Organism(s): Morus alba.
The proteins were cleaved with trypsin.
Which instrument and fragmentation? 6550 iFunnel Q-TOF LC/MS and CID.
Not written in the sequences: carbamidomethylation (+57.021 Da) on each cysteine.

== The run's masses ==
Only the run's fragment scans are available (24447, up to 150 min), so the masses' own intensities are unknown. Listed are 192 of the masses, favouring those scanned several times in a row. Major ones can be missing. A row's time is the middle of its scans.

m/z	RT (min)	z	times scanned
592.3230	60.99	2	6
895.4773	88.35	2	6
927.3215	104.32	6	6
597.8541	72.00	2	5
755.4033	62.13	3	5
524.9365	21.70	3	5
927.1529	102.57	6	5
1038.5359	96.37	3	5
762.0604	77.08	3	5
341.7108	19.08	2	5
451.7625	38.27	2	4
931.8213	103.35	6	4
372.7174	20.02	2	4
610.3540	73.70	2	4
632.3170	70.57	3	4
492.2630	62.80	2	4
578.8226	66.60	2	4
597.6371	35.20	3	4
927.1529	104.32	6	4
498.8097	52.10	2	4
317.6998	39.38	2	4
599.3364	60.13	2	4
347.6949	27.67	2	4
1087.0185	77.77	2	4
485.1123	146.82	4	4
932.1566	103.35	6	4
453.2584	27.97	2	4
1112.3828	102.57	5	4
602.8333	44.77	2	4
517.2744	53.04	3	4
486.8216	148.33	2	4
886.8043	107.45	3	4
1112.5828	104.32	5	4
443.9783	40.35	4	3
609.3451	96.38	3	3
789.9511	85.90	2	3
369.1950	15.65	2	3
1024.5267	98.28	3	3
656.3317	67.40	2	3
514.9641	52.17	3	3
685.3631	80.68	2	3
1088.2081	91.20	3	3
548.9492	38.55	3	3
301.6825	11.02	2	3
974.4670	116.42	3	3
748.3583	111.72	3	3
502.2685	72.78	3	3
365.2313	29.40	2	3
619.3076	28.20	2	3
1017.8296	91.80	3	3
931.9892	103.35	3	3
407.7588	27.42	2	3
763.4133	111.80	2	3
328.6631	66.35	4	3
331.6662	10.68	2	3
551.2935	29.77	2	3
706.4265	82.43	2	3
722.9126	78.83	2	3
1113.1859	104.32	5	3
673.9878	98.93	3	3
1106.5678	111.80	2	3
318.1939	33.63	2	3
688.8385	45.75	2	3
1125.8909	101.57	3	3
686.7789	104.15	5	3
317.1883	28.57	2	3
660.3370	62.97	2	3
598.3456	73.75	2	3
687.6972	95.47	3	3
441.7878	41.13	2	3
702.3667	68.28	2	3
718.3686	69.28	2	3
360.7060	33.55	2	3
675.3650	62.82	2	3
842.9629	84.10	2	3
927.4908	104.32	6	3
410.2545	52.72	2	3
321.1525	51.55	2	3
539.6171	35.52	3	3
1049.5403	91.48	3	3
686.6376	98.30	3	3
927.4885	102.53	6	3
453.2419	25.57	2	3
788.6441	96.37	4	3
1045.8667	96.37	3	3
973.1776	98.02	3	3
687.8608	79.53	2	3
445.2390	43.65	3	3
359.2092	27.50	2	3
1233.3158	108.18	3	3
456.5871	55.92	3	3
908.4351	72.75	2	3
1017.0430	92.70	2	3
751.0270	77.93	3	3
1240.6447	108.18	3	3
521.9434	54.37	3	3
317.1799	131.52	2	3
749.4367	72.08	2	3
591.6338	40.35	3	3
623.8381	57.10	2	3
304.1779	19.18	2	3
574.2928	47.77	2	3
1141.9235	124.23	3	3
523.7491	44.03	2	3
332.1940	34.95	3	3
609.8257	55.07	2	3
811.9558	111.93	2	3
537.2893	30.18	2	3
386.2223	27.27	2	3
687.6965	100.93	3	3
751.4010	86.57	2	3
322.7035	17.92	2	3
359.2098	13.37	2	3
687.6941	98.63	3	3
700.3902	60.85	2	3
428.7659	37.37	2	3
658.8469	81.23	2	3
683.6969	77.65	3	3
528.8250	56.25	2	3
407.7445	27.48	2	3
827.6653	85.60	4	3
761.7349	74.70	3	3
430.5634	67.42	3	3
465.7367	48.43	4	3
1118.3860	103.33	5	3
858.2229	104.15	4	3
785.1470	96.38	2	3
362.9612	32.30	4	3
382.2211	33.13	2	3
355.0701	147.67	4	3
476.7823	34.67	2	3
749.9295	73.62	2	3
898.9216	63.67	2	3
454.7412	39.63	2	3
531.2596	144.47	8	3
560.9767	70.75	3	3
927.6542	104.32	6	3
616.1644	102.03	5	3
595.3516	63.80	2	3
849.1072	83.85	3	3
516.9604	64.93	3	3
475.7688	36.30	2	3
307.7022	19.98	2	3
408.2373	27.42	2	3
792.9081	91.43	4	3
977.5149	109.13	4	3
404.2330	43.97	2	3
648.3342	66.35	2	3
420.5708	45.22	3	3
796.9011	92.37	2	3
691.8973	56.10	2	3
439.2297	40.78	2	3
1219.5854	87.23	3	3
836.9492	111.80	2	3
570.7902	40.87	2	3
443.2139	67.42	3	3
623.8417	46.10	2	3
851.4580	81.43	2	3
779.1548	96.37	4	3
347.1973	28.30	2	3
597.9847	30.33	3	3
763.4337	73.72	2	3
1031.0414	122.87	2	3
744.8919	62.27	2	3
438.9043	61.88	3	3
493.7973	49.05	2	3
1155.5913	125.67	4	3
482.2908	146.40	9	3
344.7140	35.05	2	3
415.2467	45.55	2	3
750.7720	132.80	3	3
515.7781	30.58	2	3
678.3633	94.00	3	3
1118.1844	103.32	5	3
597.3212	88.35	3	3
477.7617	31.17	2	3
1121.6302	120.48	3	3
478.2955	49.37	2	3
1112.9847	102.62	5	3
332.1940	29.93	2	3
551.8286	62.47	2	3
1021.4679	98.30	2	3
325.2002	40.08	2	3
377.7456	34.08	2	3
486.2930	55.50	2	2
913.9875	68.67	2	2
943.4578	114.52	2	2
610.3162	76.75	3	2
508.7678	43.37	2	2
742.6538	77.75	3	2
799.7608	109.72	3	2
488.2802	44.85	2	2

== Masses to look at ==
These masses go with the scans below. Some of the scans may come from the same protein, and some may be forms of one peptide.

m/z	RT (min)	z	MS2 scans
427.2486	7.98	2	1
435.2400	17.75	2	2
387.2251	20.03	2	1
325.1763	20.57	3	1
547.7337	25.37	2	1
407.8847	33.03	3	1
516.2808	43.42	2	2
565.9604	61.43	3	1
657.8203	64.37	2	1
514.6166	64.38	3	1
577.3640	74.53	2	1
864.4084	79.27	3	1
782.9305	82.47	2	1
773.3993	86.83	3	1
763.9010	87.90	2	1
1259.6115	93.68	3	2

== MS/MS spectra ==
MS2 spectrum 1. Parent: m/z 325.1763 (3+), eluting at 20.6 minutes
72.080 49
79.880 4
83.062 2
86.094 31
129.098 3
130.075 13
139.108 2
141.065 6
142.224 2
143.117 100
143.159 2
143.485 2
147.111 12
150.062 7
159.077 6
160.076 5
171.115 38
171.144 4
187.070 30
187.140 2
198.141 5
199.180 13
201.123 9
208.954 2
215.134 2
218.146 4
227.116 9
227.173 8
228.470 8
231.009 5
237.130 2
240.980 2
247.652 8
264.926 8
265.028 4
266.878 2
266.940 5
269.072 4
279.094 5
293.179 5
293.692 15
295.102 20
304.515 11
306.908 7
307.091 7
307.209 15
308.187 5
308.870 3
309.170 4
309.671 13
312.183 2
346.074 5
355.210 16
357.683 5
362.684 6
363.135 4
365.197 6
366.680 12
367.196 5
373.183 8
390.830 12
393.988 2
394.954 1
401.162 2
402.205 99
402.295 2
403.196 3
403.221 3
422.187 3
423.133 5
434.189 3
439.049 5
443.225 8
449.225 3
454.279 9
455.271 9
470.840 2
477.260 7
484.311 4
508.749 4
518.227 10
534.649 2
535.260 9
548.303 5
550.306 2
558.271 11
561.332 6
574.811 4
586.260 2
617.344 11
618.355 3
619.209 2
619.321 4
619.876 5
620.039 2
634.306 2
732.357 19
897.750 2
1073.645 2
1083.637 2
Best candidate: AVADYVHAK [near certain, 99%]
Fragment assignments: 72.080 is immonium V; 143.117 is a2; 147.111 is y1; 159.077 is internal AD-CO; 171.115 is b2; 187.070 is internal AD; 201.123 is y2-NH3; 218.146 is y2; 279.094 is internal DY; 309.170 is y5^2; 355.210 is y3; 357.683 is y6-H2O^2; 366.680 is y6^2; 402.205 is y7^2; 443.225 is y8-NH3^2; 454.279 is y4; 617.344 is y5; 732.357 is y6

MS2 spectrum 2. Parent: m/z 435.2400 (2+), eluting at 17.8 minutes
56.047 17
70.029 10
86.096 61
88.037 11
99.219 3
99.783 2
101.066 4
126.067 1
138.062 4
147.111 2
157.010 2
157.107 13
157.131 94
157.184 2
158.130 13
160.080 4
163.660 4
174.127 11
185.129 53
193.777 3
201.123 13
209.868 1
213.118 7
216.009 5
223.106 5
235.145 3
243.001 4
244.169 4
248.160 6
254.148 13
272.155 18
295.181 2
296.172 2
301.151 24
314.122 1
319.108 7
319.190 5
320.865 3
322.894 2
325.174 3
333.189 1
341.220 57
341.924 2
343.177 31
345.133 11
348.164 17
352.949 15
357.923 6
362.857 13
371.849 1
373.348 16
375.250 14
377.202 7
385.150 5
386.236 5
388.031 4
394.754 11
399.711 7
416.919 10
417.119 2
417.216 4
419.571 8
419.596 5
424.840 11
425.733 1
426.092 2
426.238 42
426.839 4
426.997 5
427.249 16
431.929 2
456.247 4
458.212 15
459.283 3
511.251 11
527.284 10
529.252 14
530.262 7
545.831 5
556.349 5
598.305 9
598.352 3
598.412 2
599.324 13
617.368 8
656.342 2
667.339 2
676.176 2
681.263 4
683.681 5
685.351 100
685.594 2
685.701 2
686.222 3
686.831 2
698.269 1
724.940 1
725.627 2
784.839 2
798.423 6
Best candidate: ALSAADPPK [near certain, 99%]
Fragment assignments: 86.096 is immonium L/I; 147.111 is y1; 157.131 is a2; 185.129 is b2; 201.123 is internal LS; 244.169 is y2; 254.148 is b3-H2O; 341.220 is y3; 343.177 is y7^2; 426.238 is p-H2O^2; 456.247 is y4; 511.251 is b6-H2O; 527.284 is y5; 529.252 is b6; 667.339 is y7-H2O; 685.351 is y7; 798.423 is y8

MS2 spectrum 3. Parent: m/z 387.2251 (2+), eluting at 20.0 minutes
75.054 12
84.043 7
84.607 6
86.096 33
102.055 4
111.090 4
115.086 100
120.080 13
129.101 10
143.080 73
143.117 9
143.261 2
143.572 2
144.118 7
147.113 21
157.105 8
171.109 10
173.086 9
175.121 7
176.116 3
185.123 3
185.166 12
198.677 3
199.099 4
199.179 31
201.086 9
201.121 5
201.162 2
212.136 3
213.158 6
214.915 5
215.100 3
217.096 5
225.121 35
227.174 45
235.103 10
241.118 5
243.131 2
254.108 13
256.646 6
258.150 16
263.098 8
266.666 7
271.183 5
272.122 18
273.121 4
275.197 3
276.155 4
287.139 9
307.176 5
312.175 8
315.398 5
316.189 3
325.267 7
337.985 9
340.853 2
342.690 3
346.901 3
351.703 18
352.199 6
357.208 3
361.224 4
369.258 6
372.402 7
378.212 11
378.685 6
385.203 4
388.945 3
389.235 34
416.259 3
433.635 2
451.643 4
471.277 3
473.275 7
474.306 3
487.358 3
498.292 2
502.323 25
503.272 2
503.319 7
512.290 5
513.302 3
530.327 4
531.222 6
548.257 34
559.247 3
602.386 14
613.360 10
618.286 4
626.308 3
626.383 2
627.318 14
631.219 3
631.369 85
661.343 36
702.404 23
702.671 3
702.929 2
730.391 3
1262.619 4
Best candidate: AAEILEK [likely, 75%]; or AAELIEK [long shot, 25%]
Fragment assignments (first sequence): 86.096 is immonium L/I; 102.055 is immonium E; 115.086 is a2; 129.101 is y1-H2O; 143.080 is b2; 147.113 is y1; 199.179 is internal IL-CO; 201.086 is internal AE; 227.174 is internal IL; 258.150 is y2-H2O; 272.122 is b3; 276.155 is y2; 307.176 is y5-H2O^2; 316.189 is y5^2; 351.703 is y6^2; 378.212 is p-H2O^2; 385.203 is b4; 389.235 is y3; 498.292 is b5; 502.323 is y4; 613.360 is y5-H2O; 631.369 is y5; 702.404 is y6

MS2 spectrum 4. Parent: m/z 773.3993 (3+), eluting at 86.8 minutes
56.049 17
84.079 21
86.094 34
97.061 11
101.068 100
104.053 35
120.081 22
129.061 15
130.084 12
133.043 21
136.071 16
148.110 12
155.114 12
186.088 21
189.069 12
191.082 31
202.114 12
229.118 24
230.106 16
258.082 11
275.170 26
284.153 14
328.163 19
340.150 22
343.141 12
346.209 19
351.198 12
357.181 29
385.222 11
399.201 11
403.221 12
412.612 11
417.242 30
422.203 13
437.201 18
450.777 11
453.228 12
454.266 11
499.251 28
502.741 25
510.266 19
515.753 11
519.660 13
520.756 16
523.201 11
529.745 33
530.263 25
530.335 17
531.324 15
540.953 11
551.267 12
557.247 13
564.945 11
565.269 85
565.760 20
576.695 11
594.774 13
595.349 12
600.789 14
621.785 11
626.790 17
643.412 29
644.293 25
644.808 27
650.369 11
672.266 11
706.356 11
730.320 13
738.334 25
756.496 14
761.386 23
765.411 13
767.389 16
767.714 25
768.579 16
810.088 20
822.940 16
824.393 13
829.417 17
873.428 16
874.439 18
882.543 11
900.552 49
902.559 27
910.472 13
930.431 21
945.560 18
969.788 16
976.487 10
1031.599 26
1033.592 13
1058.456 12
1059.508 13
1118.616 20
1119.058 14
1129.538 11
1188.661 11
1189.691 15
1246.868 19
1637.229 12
Best candidate: SPVNTTCLGQAASMGSLLLAAGAK [near certain, 99%]
Fragment assignments: 86.094 is immonium L/I; 104.053 is immonium M; 130.084 is y1-NH3; 133.043 is immonium C(cam); 275.170 is y3; 328.163 is internal GQAA; 346.209 is y4; 417.242 is y5; 450.777 is y10^2; 499.251 is b5; 530.335 is y6; 643.412 is y7; 756.496 is y8; 767.389 is p-H2O^3; 767.714 is p-NH3^3; 873.428 is b8; 882.543 is y10-H2O; 900.552 is y10; 910.472 is y19^2; 930.431 is b9; 1031.599 is y11; 1118.616 is y12; 1129.538 is b11

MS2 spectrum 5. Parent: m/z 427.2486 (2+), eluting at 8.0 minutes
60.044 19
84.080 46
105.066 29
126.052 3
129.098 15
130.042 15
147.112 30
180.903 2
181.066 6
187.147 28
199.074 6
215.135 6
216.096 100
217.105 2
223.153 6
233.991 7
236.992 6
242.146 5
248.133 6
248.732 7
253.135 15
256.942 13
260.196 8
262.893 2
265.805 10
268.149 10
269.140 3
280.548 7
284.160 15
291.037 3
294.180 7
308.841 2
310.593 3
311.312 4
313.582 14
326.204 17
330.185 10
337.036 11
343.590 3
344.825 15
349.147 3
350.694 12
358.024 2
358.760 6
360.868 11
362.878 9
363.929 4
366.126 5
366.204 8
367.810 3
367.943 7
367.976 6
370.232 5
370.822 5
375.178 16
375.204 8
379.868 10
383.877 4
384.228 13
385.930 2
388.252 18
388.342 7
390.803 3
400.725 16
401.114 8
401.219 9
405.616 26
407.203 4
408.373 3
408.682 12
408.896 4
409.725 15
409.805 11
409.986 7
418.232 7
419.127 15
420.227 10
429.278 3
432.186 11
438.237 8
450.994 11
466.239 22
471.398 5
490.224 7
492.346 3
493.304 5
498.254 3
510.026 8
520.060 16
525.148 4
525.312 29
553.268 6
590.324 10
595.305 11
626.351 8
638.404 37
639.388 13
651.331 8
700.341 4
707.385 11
Best candidate: SQIHQLK [near certain, 98%]
Fragment assignments: 60.044 is a1; 84.080 is immonium K-NH3; 147.112 is y1; 199.074 is b2-NH3; 216.096 is b2; 260.196 is y2; 388.252 is y3; 466.239 is b4; 525.312 is y4; 638.404 is y5; 707.385 is b6

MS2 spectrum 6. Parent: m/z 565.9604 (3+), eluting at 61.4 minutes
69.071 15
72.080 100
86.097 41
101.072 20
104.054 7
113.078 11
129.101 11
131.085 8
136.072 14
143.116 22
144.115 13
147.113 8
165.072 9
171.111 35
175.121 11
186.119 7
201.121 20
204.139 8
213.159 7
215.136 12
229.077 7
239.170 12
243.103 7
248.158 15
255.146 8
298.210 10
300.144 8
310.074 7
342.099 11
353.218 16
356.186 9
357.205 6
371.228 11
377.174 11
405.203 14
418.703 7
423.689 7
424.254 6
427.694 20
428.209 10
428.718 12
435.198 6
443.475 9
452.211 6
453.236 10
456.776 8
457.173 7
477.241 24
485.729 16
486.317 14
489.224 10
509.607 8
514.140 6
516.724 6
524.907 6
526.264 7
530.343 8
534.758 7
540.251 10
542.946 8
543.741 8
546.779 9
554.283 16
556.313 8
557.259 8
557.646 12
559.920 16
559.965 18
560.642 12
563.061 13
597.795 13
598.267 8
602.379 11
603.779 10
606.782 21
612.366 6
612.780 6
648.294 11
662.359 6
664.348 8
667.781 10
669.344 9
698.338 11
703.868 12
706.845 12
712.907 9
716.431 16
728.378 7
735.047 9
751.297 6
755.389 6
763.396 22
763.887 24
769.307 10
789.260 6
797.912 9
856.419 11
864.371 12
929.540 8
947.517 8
Best candidate: AVLSLQNNPGWGFHR [near certain, 99%]
Fragment assignments: 72.080 is immonium V; 86.097 is immonium L/I; 101.072 is immonium Q; 143.116 is a2; 171.111 is b2; 175.121 is y1; 353.218 is b4-H2O; 371.228 is b4; 428.718 is y7^2; 485.729 is y8^2; 559.965 is p-H2O^3; 598.267 is y10-NH3^2; 606.782 is y10^2; 612.366 is b6; 698.338 is y12-NH3^2; 706.845 is y12^2; 763.396 is y13^2; 856.419 is y7

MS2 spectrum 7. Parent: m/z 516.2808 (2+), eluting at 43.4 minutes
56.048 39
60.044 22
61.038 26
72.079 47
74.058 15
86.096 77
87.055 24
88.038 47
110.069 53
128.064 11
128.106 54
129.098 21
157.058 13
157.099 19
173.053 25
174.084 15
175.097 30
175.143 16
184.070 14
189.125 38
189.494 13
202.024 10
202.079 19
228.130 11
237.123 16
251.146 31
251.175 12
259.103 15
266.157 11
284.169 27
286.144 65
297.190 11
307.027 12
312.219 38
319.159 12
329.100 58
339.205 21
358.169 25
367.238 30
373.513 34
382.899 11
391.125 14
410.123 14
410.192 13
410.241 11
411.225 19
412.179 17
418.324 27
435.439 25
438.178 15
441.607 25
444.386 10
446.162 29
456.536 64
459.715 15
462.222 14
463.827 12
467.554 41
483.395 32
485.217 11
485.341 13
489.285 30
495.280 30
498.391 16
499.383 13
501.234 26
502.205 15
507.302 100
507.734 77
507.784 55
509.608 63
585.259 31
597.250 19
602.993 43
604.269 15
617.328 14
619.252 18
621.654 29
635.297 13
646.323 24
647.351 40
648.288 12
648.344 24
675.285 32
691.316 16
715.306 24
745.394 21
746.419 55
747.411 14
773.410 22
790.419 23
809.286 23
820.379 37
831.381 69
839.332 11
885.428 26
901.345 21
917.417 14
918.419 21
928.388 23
Best candidate: DGIVSYLHK [very likely, 95%]
Fragment assignments: 60.044 is immonium S; 72.079 is immonium V; 86.096 is immonium L/I; 88.038 is a1; 110.069 is immonium H; 173.053 is b2; 266.157 is y2-H2O; 284.169 is y2; 286.144 is b3; 635.297 is b6; 647.351 is y5; 746.419 is y6; 885.428 is b8

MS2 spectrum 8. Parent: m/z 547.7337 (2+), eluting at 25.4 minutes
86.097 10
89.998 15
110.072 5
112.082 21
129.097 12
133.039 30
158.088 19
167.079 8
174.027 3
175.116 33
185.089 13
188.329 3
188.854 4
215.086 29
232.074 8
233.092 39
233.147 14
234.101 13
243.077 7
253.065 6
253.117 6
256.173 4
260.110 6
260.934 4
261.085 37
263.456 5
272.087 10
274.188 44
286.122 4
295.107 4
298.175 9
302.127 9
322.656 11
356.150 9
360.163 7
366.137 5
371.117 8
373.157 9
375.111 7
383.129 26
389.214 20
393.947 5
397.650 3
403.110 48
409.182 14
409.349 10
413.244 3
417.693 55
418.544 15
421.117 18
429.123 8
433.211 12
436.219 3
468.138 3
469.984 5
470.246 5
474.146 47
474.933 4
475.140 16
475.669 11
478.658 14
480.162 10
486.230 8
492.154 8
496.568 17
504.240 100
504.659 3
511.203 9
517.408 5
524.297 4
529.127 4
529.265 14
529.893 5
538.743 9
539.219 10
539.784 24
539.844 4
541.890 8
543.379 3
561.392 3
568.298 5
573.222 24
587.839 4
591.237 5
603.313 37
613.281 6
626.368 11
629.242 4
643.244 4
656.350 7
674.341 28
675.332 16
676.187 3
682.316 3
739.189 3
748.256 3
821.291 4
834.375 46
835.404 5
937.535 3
Best candidate: EMCAVDDVR [near certain, 99%]
Fragment assignments: 175.116 is y1; 232.074 is internal CA; 233.092 is a2; 243.077 is b2-H2O; 261.085 is b2; 274.188 is y2; 389.214 is y3; 403.110 is b3-H2O; 409.182 is y7-NH3^2; 417.693 is y7^2; 421.117 is b3; 474.146 is b4-H2O; 486.230 is y4-H2O; 492.154 is b4; 504.240 is y4; 539.219 is p-NH3^2; 573.222 is b5-H2O; 591.237 is b5; 603.313 is y5; 674.341 is y6; 821.291 is b7; 834.375 is y7

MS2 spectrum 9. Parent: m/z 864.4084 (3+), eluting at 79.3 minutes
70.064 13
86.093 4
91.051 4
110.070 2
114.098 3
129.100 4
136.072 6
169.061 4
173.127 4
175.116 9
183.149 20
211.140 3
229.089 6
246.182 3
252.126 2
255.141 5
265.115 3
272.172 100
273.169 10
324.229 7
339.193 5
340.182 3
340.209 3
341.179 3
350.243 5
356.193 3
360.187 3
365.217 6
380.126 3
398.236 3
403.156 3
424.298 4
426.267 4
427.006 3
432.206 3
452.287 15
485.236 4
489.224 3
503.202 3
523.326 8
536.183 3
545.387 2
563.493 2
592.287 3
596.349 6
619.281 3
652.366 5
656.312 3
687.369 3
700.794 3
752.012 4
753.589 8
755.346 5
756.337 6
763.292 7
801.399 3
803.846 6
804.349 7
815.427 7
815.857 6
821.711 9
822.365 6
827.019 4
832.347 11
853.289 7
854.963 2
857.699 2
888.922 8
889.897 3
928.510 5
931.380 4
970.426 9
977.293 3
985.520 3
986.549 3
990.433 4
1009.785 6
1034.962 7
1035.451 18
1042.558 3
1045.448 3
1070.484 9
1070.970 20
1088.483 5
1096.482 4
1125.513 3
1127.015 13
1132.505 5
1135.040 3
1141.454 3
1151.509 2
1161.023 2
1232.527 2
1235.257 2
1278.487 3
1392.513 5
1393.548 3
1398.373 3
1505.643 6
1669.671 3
Best candidate: GAPIIAEYLGGAVNCDAYHMTDPR [near certain, 99%]
Fragment assignments: 70.064 is immonium P; 110.070 is immonium H; 175.116 is y1; 255.141 is y2-NH3; 272.172 is y2; 324.229 is internal PII; 452.287 is b5; 523.326 is b6; 619.281 is y5; 652.366 is b7; 687.369 is internal PIIAEY; 756.337 is y6; 803.846 is y14^2; 804.349 is y14^2 13C; 815.427 is b8; 832.347 is y15^2; 928.510 is b9; 970.426 is y17^2; 985.520 is b10; 990.433 is y8; 1034.962 is y18^2; 1042.558 is b11; 1070.484 is y19^2; 1127.015 is y20^2; 1151.509 is b22-H2O^2

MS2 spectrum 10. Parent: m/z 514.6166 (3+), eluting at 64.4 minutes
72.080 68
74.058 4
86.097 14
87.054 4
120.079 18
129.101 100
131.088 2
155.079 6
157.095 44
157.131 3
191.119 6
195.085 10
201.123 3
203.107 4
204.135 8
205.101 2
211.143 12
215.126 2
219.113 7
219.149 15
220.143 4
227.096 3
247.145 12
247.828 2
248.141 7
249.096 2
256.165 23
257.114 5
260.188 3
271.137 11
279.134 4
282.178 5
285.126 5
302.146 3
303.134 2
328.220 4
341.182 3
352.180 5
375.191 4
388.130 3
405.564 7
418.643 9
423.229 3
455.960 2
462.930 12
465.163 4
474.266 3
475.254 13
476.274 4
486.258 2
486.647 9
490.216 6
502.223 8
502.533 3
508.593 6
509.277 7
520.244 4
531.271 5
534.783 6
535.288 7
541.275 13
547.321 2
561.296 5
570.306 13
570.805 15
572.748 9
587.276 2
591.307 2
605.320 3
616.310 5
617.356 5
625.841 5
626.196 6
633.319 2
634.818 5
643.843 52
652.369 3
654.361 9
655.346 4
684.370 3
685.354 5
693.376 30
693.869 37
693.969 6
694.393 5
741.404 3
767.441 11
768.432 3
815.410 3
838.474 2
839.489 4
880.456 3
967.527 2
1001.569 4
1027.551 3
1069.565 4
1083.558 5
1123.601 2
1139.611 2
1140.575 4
Best candidate: GVVFASE(me)ALLAEHGK [very likely, 85%]; or something else [long shot, 15%]
Fragment assignments: 72.080 is immonium V; 86.097 is immonium L/I; 120.079 is immonium F; 129.101 is a2; 157.095 is b2; 191.119 is internal FA-CO; 204.135 is y2; 219.113 is internal FA; 219.149 is internal VF-CO; 247.145 is internal VF; 256.165 is b3; 271.137 is y5^2; 474.266 is b5; 534.783 is y10^2; 535.288 is y10^2 13C; 541.275 is y5; 561.296 is b6; 570.306 is y11^2; 570.805 is y11^2 13C; 643.843 is y12^2; 654.361 is y6; 684.370 is y13-H2O^2; 693.376 is y13^2; 767.441 is y7; 838.474 is y8; 1001.569 is b10; 1139.611 is y11

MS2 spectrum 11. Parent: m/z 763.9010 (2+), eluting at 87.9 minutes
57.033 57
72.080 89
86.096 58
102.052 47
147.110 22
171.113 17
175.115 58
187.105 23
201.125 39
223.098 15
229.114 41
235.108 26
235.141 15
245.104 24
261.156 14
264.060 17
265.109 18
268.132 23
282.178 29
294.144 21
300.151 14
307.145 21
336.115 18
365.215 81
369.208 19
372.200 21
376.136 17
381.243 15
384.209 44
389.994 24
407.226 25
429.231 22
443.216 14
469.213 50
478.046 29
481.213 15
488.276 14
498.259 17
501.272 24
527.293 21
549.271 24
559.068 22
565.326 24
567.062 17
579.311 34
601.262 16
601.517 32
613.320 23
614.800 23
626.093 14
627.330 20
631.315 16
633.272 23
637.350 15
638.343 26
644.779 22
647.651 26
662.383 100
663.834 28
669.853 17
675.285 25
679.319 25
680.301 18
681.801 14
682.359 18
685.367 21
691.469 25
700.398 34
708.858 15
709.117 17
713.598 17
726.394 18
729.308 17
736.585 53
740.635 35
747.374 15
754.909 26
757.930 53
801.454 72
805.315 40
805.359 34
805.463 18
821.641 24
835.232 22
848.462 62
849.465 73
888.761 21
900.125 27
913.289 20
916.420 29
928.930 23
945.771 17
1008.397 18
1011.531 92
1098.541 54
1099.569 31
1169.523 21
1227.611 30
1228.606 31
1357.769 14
Best candidate: LSVESYWPSLFAK [near certain, 99%]
Fragment assignments: 72.080 is immonium V; 86.096 is immonium L/I; 147.110 is y1; 201.125 is b2; 282.178 is b3-H2O; 365.215 is y3; 429.231 is b4; 498.259 is b5-H2O; 565.326 is y5; 662.383 is y6; 663.834 is y11^2; 679.319 is b6; 848.462 is y7; 1011.531 is y8; 1098.541 is y9; 1227.611 is y10; 1228.606 is y10 13C

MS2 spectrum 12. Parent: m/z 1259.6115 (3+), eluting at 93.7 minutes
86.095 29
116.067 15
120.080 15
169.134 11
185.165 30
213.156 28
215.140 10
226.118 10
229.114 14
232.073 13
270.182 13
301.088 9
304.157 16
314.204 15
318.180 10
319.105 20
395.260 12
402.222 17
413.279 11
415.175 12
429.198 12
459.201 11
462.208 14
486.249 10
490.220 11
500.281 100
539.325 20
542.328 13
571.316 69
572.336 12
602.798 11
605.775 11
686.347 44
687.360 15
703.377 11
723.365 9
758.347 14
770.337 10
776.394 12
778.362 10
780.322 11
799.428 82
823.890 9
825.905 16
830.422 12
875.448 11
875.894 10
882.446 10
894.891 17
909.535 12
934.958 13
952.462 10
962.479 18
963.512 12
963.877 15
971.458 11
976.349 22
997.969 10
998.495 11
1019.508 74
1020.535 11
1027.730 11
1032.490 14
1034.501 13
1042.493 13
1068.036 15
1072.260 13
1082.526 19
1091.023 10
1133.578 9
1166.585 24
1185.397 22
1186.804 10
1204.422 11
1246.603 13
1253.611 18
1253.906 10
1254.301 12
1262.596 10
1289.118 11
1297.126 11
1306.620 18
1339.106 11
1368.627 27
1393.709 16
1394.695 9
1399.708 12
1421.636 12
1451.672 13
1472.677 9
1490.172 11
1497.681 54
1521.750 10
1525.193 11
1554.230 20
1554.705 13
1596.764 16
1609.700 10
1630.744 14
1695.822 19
Best candidate: LVTVEEGFPQHGVGAEICASVVEDSFGYLDAPVER [near certain, 99%]
Fragment assignments: 86.095 is immonium L/I; 120.080 is immonium F; 185.165 is a2; 213.156 is b2; 226.118 is internal PQ; 232.073 is internal CA; 304.157 is y2; 314.204 is b3; 319.105 is internal CAS; 395.260 is b4-H2O; 413.279 is b4; 500.281 is y4; 542.328 is b5; 571.316 is y5; 686.347 is y6; 799.428 is y7; 825.905 is b16^2; 875.448 is b8; 882.446 is b17^2; 962.479 is y8; 997.969 is b19^2; 1019.508 is y9; 1032.490 is b20-H2O^2; 1082.526 is b21-NH3^2; 1091.023 is b21^2; 1166.585 is y10; 1253.611 is y11; 1253.906 is p-NH3^3; 1262.596 is b24^2; 1297.126 is b25-H2O^2; 1339.106 is y25^2; 1368.627 is y12; 1393.709 is b13; 1451.672 is y27^2; 1497.681 is y13; 1521.750 is b15; 1525.193 is y28^2; 1596.764 is y14; 1609.700 is y30-NH3^2; 1630.744 is b31-NH3^2; 1695.822 is y15

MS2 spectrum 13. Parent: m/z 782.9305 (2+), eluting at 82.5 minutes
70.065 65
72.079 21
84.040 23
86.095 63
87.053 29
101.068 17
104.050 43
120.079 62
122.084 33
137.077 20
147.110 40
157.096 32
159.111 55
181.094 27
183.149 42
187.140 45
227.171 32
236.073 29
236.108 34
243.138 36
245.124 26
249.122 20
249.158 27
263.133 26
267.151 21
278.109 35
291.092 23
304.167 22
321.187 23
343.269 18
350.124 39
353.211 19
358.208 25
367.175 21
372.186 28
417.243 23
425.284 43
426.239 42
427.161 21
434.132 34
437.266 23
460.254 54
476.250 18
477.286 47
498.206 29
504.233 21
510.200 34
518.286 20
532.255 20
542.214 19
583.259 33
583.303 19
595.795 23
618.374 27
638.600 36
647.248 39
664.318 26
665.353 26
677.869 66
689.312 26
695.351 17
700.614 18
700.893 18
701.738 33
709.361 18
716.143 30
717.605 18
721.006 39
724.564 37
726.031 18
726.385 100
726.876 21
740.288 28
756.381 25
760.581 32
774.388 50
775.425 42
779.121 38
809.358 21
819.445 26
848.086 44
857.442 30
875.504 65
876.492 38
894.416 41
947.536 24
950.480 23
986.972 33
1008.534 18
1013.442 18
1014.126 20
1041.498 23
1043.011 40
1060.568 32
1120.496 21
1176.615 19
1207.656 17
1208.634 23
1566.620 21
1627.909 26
Best candidate: IPFFNAPIYLQNK [near certain, 99%]
Fragment assignments: 70.065 is immonium P; 86.095 is immonium L/I; 120.079 is immonium F; 147.110 is y1; 183.149 is a2; 358.208 is b3; 372.186 is y3-NH3; 665.353 is y5; 677.869 is y11^2; 726.385 is y12^2; 875.504 is y7; 1060.568 is y9; 1176.615 is b10; 1207.656 is y10

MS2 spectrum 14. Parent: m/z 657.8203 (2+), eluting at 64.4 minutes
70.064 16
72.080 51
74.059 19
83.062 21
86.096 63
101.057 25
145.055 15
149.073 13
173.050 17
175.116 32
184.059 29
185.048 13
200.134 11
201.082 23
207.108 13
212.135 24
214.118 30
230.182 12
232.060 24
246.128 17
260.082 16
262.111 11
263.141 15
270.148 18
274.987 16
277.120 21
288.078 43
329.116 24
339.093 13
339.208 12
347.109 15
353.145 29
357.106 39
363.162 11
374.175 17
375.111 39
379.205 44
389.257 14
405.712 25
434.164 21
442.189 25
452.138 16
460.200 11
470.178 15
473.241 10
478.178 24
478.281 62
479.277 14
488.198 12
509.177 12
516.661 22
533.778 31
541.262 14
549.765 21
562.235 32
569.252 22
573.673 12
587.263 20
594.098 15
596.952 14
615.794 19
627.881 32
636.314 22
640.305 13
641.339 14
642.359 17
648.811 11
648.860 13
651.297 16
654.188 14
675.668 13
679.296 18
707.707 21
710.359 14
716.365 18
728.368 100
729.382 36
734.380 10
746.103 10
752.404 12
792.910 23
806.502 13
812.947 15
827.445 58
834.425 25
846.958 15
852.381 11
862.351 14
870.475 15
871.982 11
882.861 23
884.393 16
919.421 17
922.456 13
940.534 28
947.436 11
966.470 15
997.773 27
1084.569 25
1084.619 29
Best candidate: DDGSLVSYVGFR [near certain, 99%]
Fragment assignments: 72.080 is immonium V; 86.096 is immonium L/I; 175.116 is y1; 260.082 is a3; 288.078 is b3; 357.106 is b4-H2O; 375.111 is b4; 379.205 is y3; 405.712 is y7-NH3^2; 460.200 is a5; 470.178 is b5-H2O; 478.281 is y4; 488.198 is b5; 533.778 is y10-H2O^2; 569.252 is b6-H2O; 587.263 is b6; 641.339 is y5; 648.811 is p-H2O^2; 710.359 is y6-H2O; 728.368 is y6; 827.445 is y7; 940.534 is y8; 1084.569 is y10

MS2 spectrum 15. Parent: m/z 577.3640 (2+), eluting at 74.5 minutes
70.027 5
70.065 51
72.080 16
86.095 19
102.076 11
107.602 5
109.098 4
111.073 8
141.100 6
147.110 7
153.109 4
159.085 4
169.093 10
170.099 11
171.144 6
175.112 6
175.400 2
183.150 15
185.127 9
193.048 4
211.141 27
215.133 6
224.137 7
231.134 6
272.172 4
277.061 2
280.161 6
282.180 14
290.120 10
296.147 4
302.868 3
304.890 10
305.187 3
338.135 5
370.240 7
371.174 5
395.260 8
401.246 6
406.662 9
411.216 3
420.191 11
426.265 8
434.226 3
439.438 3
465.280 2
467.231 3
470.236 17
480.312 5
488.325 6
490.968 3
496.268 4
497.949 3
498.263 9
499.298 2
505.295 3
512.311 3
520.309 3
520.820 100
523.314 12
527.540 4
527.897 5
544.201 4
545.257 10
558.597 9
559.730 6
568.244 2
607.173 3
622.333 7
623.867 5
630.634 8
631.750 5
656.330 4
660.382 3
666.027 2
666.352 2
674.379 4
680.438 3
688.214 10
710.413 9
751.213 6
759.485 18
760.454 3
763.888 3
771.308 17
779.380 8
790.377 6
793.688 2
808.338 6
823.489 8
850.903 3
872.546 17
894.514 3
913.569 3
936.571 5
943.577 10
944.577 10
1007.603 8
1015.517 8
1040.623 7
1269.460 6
Best candidate: unknown

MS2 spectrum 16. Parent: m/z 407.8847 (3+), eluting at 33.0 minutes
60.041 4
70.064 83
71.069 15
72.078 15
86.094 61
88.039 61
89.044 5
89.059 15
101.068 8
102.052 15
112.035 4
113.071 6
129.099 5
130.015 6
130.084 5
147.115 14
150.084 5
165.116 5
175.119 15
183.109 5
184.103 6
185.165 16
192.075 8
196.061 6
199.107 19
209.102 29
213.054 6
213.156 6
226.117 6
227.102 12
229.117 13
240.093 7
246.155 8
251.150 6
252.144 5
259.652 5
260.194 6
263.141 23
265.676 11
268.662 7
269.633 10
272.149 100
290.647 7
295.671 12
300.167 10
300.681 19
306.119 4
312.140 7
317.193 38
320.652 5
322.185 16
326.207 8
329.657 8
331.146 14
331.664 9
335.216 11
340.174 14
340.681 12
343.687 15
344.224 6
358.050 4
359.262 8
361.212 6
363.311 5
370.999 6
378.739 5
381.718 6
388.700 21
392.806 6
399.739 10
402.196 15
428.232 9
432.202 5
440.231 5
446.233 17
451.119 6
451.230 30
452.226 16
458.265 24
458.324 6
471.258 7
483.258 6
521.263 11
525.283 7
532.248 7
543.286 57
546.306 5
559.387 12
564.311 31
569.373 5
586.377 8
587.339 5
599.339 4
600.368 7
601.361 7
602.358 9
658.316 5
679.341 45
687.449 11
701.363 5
Best candidate: AHIEIDPEAAR [very likely, 90%]
Fragment assignments: 70.064 is immonium P; 86.094 is immonium L/I; 88.039 is immonium D; 175.119 is y1; 199.107 is internal PE-CO; 209.102 is b2; 226.117 is b4^2; 227.102 is internal PE; 229.117 is internal ID; 246.155 is y2; 251.150 is internal HI; 263.141 is y5-H2O^2; 272.149 is y5^2; 300.167 is y3-NH3; 317.193 is y3; 320.652 is y6-H2O^2; 322.185 is b3; 329.657 is y6^2; 340.174 is b6^2; 388.700 is b7^2; 402.196 is p-NH3^3; 428.232 is y4-H2O; 446.233 is y4; 451.230 is b4; 525.283 is y5-H2O; 543.286 is y5; 546.306 is b5-H2O; 564.311 is b5; 658.316 is y6; 679.341 is b6

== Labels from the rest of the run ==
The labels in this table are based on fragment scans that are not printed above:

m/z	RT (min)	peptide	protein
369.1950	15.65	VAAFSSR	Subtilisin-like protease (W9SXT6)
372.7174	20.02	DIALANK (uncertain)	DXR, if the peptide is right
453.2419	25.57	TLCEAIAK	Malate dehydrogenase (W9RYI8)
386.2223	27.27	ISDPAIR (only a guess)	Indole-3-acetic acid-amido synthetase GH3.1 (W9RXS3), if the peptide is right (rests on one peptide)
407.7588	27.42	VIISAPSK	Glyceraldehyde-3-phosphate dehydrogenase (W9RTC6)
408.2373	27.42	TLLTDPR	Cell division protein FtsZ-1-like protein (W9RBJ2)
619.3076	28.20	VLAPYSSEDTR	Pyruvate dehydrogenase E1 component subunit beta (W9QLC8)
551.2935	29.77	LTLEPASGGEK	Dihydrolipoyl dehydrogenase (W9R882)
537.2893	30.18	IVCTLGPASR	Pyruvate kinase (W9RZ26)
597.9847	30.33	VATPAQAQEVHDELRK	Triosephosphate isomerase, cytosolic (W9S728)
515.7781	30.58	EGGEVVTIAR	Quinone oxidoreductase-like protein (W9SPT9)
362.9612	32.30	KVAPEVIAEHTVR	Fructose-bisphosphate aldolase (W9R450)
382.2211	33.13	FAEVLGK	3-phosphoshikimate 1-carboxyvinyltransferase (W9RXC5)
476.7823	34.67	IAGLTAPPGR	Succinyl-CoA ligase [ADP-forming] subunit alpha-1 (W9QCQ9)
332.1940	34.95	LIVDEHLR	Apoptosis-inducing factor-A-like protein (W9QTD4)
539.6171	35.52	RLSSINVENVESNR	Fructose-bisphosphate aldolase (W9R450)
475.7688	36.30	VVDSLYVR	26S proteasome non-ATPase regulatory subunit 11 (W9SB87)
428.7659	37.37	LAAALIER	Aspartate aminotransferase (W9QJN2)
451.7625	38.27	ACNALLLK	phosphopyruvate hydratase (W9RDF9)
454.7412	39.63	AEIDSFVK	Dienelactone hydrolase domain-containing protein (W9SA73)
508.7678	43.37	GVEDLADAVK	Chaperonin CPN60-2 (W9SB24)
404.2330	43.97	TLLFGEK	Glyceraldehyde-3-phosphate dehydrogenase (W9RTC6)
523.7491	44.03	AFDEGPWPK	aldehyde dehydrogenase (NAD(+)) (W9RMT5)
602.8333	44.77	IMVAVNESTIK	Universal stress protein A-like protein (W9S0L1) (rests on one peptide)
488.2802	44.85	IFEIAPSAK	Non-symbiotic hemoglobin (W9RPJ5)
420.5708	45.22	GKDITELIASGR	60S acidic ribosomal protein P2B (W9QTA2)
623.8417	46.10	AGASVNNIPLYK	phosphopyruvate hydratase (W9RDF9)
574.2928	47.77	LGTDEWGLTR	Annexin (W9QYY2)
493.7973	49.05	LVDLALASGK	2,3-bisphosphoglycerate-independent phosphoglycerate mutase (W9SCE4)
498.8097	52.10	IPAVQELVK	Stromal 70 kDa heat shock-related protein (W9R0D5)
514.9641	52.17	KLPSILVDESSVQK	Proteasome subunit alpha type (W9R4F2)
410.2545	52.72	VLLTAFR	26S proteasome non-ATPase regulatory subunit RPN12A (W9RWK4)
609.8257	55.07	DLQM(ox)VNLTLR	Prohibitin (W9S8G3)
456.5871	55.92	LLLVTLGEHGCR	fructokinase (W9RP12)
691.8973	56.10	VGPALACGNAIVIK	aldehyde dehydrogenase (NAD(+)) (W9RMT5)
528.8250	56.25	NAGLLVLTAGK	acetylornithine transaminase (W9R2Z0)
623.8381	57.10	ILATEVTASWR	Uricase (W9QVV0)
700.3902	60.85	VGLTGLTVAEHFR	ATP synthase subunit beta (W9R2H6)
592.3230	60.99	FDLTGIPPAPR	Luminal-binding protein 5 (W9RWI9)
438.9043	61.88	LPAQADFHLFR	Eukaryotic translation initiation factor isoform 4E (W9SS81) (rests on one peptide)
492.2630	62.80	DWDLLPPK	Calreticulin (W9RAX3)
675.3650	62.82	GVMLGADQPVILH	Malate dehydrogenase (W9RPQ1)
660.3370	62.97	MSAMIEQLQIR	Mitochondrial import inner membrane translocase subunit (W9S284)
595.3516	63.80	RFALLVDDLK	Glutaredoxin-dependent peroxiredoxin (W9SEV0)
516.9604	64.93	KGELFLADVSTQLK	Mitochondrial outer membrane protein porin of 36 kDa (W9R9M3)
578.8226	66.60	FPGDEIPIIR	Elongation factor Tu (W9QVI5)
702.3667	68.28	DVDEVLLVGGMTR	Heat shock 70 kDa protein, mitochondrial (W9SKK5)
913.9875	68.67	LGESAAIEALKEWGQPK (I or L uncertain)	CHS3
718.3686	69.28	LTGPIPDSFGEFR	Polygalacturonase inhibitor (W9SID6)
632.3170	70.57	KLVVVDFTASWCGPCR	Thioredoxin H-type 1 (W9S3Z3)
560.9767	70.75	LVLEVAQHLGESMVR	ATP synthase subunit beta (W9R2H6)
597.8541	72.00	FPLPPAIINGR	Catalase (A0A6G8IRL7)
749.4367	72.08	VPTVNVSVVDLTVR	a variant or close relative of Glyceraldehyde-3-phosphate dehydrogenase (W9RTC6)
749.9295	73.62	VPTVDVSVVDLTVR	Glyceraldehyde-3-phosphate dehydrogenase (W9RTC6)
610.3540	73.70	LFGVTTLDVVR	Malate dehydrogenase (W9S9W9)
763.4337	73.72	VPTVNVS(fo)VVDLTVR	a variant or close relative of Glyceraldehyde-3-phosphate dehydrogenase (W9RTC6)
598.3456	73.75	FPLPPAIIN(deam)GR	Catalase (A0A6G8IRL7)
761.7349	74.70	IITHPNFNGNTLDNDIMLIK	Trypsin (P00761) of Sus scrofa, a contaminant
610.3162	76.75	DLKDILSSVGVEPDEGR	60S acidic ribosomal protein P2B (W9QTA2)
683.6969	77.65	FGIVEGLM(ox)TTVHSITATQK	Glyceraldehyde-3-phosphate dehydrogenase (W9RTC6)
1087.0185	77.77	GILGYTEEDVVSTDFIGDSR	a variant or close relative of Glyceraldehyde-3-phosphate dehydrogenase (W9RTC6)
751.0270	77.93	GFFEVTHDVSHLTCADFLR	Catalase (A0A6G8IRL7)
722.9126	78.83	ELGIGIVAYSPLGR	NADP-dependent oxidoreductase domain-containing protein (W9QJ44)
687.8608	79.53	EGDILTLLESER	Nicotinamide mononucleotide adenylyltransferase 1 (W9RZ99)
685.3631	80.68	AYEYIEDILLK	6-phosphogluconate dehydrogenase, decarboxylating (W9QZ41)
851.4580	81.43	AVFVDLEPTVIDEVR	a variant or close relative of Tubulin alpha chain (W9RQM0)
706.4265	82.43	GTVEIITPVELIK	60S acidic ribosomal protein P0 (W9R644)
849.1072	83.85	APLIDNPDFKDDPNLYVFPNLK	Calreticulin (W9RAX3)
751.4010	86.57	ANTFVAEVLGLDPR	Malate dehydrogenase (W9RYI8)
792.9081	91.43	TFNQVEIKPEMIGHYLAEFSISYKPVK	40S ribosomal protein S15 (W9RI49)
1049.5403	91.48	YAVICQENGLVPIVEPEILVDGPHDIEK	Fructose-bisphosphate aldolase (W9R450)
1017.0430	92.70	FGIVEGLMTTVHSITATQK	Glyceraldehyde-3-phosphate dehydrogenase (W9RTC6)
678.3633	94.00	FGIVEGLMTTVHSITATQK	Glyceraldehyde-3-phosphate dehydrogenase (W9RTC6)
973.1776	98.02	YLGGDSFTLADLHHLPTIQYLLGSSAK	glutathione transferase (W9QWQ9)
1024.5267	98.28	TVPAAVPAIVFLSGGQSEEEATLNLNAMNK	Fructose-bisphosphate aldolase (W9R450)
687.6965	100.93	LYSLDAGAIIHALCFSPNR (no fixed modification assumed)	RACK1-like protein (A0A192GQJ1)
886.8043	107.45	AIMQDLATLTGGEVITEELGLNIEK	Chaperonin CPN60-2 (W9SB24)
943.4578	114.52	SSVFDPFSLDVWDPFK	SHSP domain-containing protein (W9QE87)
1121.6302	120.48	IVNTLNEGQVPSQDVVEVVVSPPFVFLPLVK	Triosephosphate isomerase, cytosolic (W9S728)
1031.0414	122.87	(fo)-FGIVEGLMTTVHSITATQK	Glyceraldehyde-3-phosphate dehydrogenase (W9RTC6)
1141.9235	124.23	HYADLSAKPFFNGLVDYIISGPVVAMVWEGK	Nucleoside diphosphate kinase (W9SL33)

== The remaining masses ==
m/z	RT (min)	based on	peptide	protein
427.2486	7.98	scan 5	SQIHQLK	NHP2-like protein 1 (W9SVL6)
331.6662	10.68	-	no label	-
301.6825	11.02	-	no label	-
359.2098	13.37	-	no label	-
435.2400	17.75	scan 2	ALSAADPPK	SHSP domain-containing protein (W9RLQ2)
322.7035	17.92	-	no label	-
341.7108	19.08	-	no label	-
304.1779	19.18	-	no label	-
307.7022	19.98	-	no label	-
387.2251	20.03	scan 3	AAEILEK (I or L uncertain)	Pyruvate dehydrogenase E1 component subunit beta (W9QLJ3)
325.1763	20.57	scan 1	AVADYVHAK	Alpha-galactosidase (W9SAU4)
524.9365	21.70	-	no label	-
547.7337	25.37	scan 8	EMCAVDDVR	Aspartyl aminopeptidase (W9S8L4)
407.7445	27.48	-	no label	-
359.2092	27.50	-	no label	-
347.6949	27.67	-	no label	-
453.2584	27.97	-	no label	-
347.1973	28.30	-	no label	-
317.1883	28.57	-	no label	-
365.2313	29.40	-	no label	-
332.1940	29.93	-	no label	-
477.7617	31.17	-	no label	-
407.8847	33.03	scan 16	AHIEIDPEAAR	65-kDa microtubule-associated protein 1 (W9R8X5)
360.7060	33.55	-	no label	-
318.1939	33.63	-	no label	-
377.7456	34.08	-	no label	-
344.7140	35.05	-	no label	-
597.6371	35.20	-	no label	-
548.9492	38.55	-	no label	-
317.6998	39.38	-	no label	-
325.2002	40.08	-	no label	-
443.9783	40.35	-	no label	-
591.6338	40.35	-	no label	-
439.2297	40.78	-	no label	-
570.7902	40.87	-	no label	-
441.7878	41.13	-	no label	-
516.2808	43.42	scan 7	DGIVSYLHK	Aspartyl aminopeptidase (W9S8L4)
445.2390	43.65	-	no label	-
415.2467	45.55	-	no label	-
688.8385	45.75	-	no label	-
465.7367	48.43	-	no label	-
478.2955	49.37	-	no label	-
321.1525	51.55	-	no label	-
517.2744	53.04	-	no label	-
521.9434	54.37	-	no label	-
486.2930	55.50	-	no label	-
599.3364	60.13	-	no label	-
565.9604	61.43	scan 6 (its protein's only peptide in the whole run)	AVLSLQNNPGWGFHR	Hydroxyproline-rich glycoprotein family protein (W9RB12) (rests on one peptide)
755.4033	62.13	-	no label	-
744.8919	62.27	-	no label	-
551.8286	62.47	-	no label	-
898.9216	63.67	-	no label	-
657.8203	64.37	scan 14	DDGSLVSYVGFR	Glutamate dehydrogenase (W9S9M7)
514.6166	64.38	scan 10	GVVFASE(me)ALLAEHGK	Glutamate dehydrogenase (W9S9M7)
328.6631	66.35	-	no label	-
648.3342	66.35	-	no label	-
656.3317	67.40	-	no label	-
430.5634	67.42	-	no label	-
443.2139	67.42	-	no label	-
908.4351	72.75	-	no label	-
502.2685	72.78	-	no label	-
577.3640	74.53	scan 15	no label	-
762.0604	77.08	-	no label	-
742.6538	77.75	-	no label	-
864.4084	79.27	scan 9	GAPIIAEYLGGAVNCDAYHMTDPR	3-oxoacyl-[acyl-carrier-protein] synthase (W9S6R3)
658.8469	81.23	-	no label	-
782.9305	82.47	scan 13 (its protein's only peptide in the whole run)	IPFFNAPIYLQNK	H/ACA ribonucleoprotein complex subunit (W9QEL9) (rests on one peptide)
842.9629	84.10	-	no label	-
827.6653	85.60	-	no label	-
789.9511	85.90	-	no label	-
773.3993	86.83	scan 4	SPVNTTCLGQAASMGSLLLAAGAK	ATP-dependent Clp protease proteolytic subunit (W9QVJ2)
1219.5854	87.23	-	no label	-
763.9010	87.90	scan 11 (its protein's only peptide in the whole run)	LSVESYWPSLFAK	60S acidic ribosomal protein P1-1 (W9RA28) (rests on one peptide)
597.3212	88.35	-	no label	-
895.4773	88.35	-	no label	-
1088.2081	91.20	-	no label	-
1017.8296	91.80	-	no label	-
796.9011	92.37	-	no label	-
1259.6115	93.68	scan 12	LVTVEEGFPQHGVGAEICASVVEDSFGYLDAPVER	Pyruvate dehydrogenase E1 component subunit beta (W9QLJ3)
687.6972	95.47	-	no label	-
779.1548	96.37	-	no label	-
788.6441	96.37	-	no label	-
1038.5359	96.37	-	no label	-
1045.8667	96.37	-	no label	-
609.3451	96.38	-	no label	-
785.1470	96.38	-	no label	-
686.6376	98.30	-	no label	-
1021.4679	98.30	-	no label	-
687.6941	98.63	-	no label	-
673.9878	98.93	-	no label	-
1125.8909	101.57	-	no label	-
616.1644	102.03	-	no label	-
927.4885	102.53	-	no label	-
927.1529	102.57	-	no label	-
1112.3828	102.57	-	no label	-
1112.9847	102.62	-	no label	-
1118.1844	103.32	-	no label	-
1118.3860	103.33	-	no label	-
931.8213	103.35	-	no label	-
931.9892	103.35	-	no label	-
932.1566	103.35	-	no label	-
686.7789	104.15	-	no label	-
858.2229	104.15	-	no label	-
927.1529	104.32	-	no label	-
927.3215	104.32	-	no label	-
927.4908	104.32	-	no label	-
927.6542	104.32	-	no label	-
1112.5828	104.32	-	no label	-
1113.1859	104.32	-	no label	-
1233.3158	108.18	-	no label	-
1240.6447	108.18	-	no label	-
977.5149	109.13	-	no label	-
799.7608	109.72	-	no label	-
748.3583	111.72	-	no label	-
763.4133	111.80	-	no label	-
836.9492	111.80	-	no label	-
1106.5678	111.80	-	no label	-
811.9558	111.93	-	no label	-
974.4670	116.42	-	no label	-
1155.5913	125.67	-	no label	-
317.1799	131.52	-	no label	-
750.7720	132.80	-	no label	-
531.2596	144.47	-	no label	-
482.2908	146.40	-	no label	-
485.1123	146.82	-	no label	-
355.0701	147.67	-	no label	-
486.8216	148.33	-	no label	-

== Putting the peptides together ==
- Scans 3 and 12: 2 peptides of Pyruvate dehydrogenase E1 component subunit beta (L484_017497, W9QLJ3, Morus notabilis). These scans cover residues 36-42 and 73-107 of its 150 residues.
- Scans 7 and 8: 2 peptides of Aspartyl aminopeptidase (L484_002684, W9S8L4, Morus notabilis). These scans cover residues 161-169 and 476-484 of its 507 residues.
- Scans 10 and 14: 2 peptides of Glutamate dehydrogenase (L484_017087, W9S9M7, Morus notabilis). These scans cover residues 44-55 and 188-202 of its 411 residues.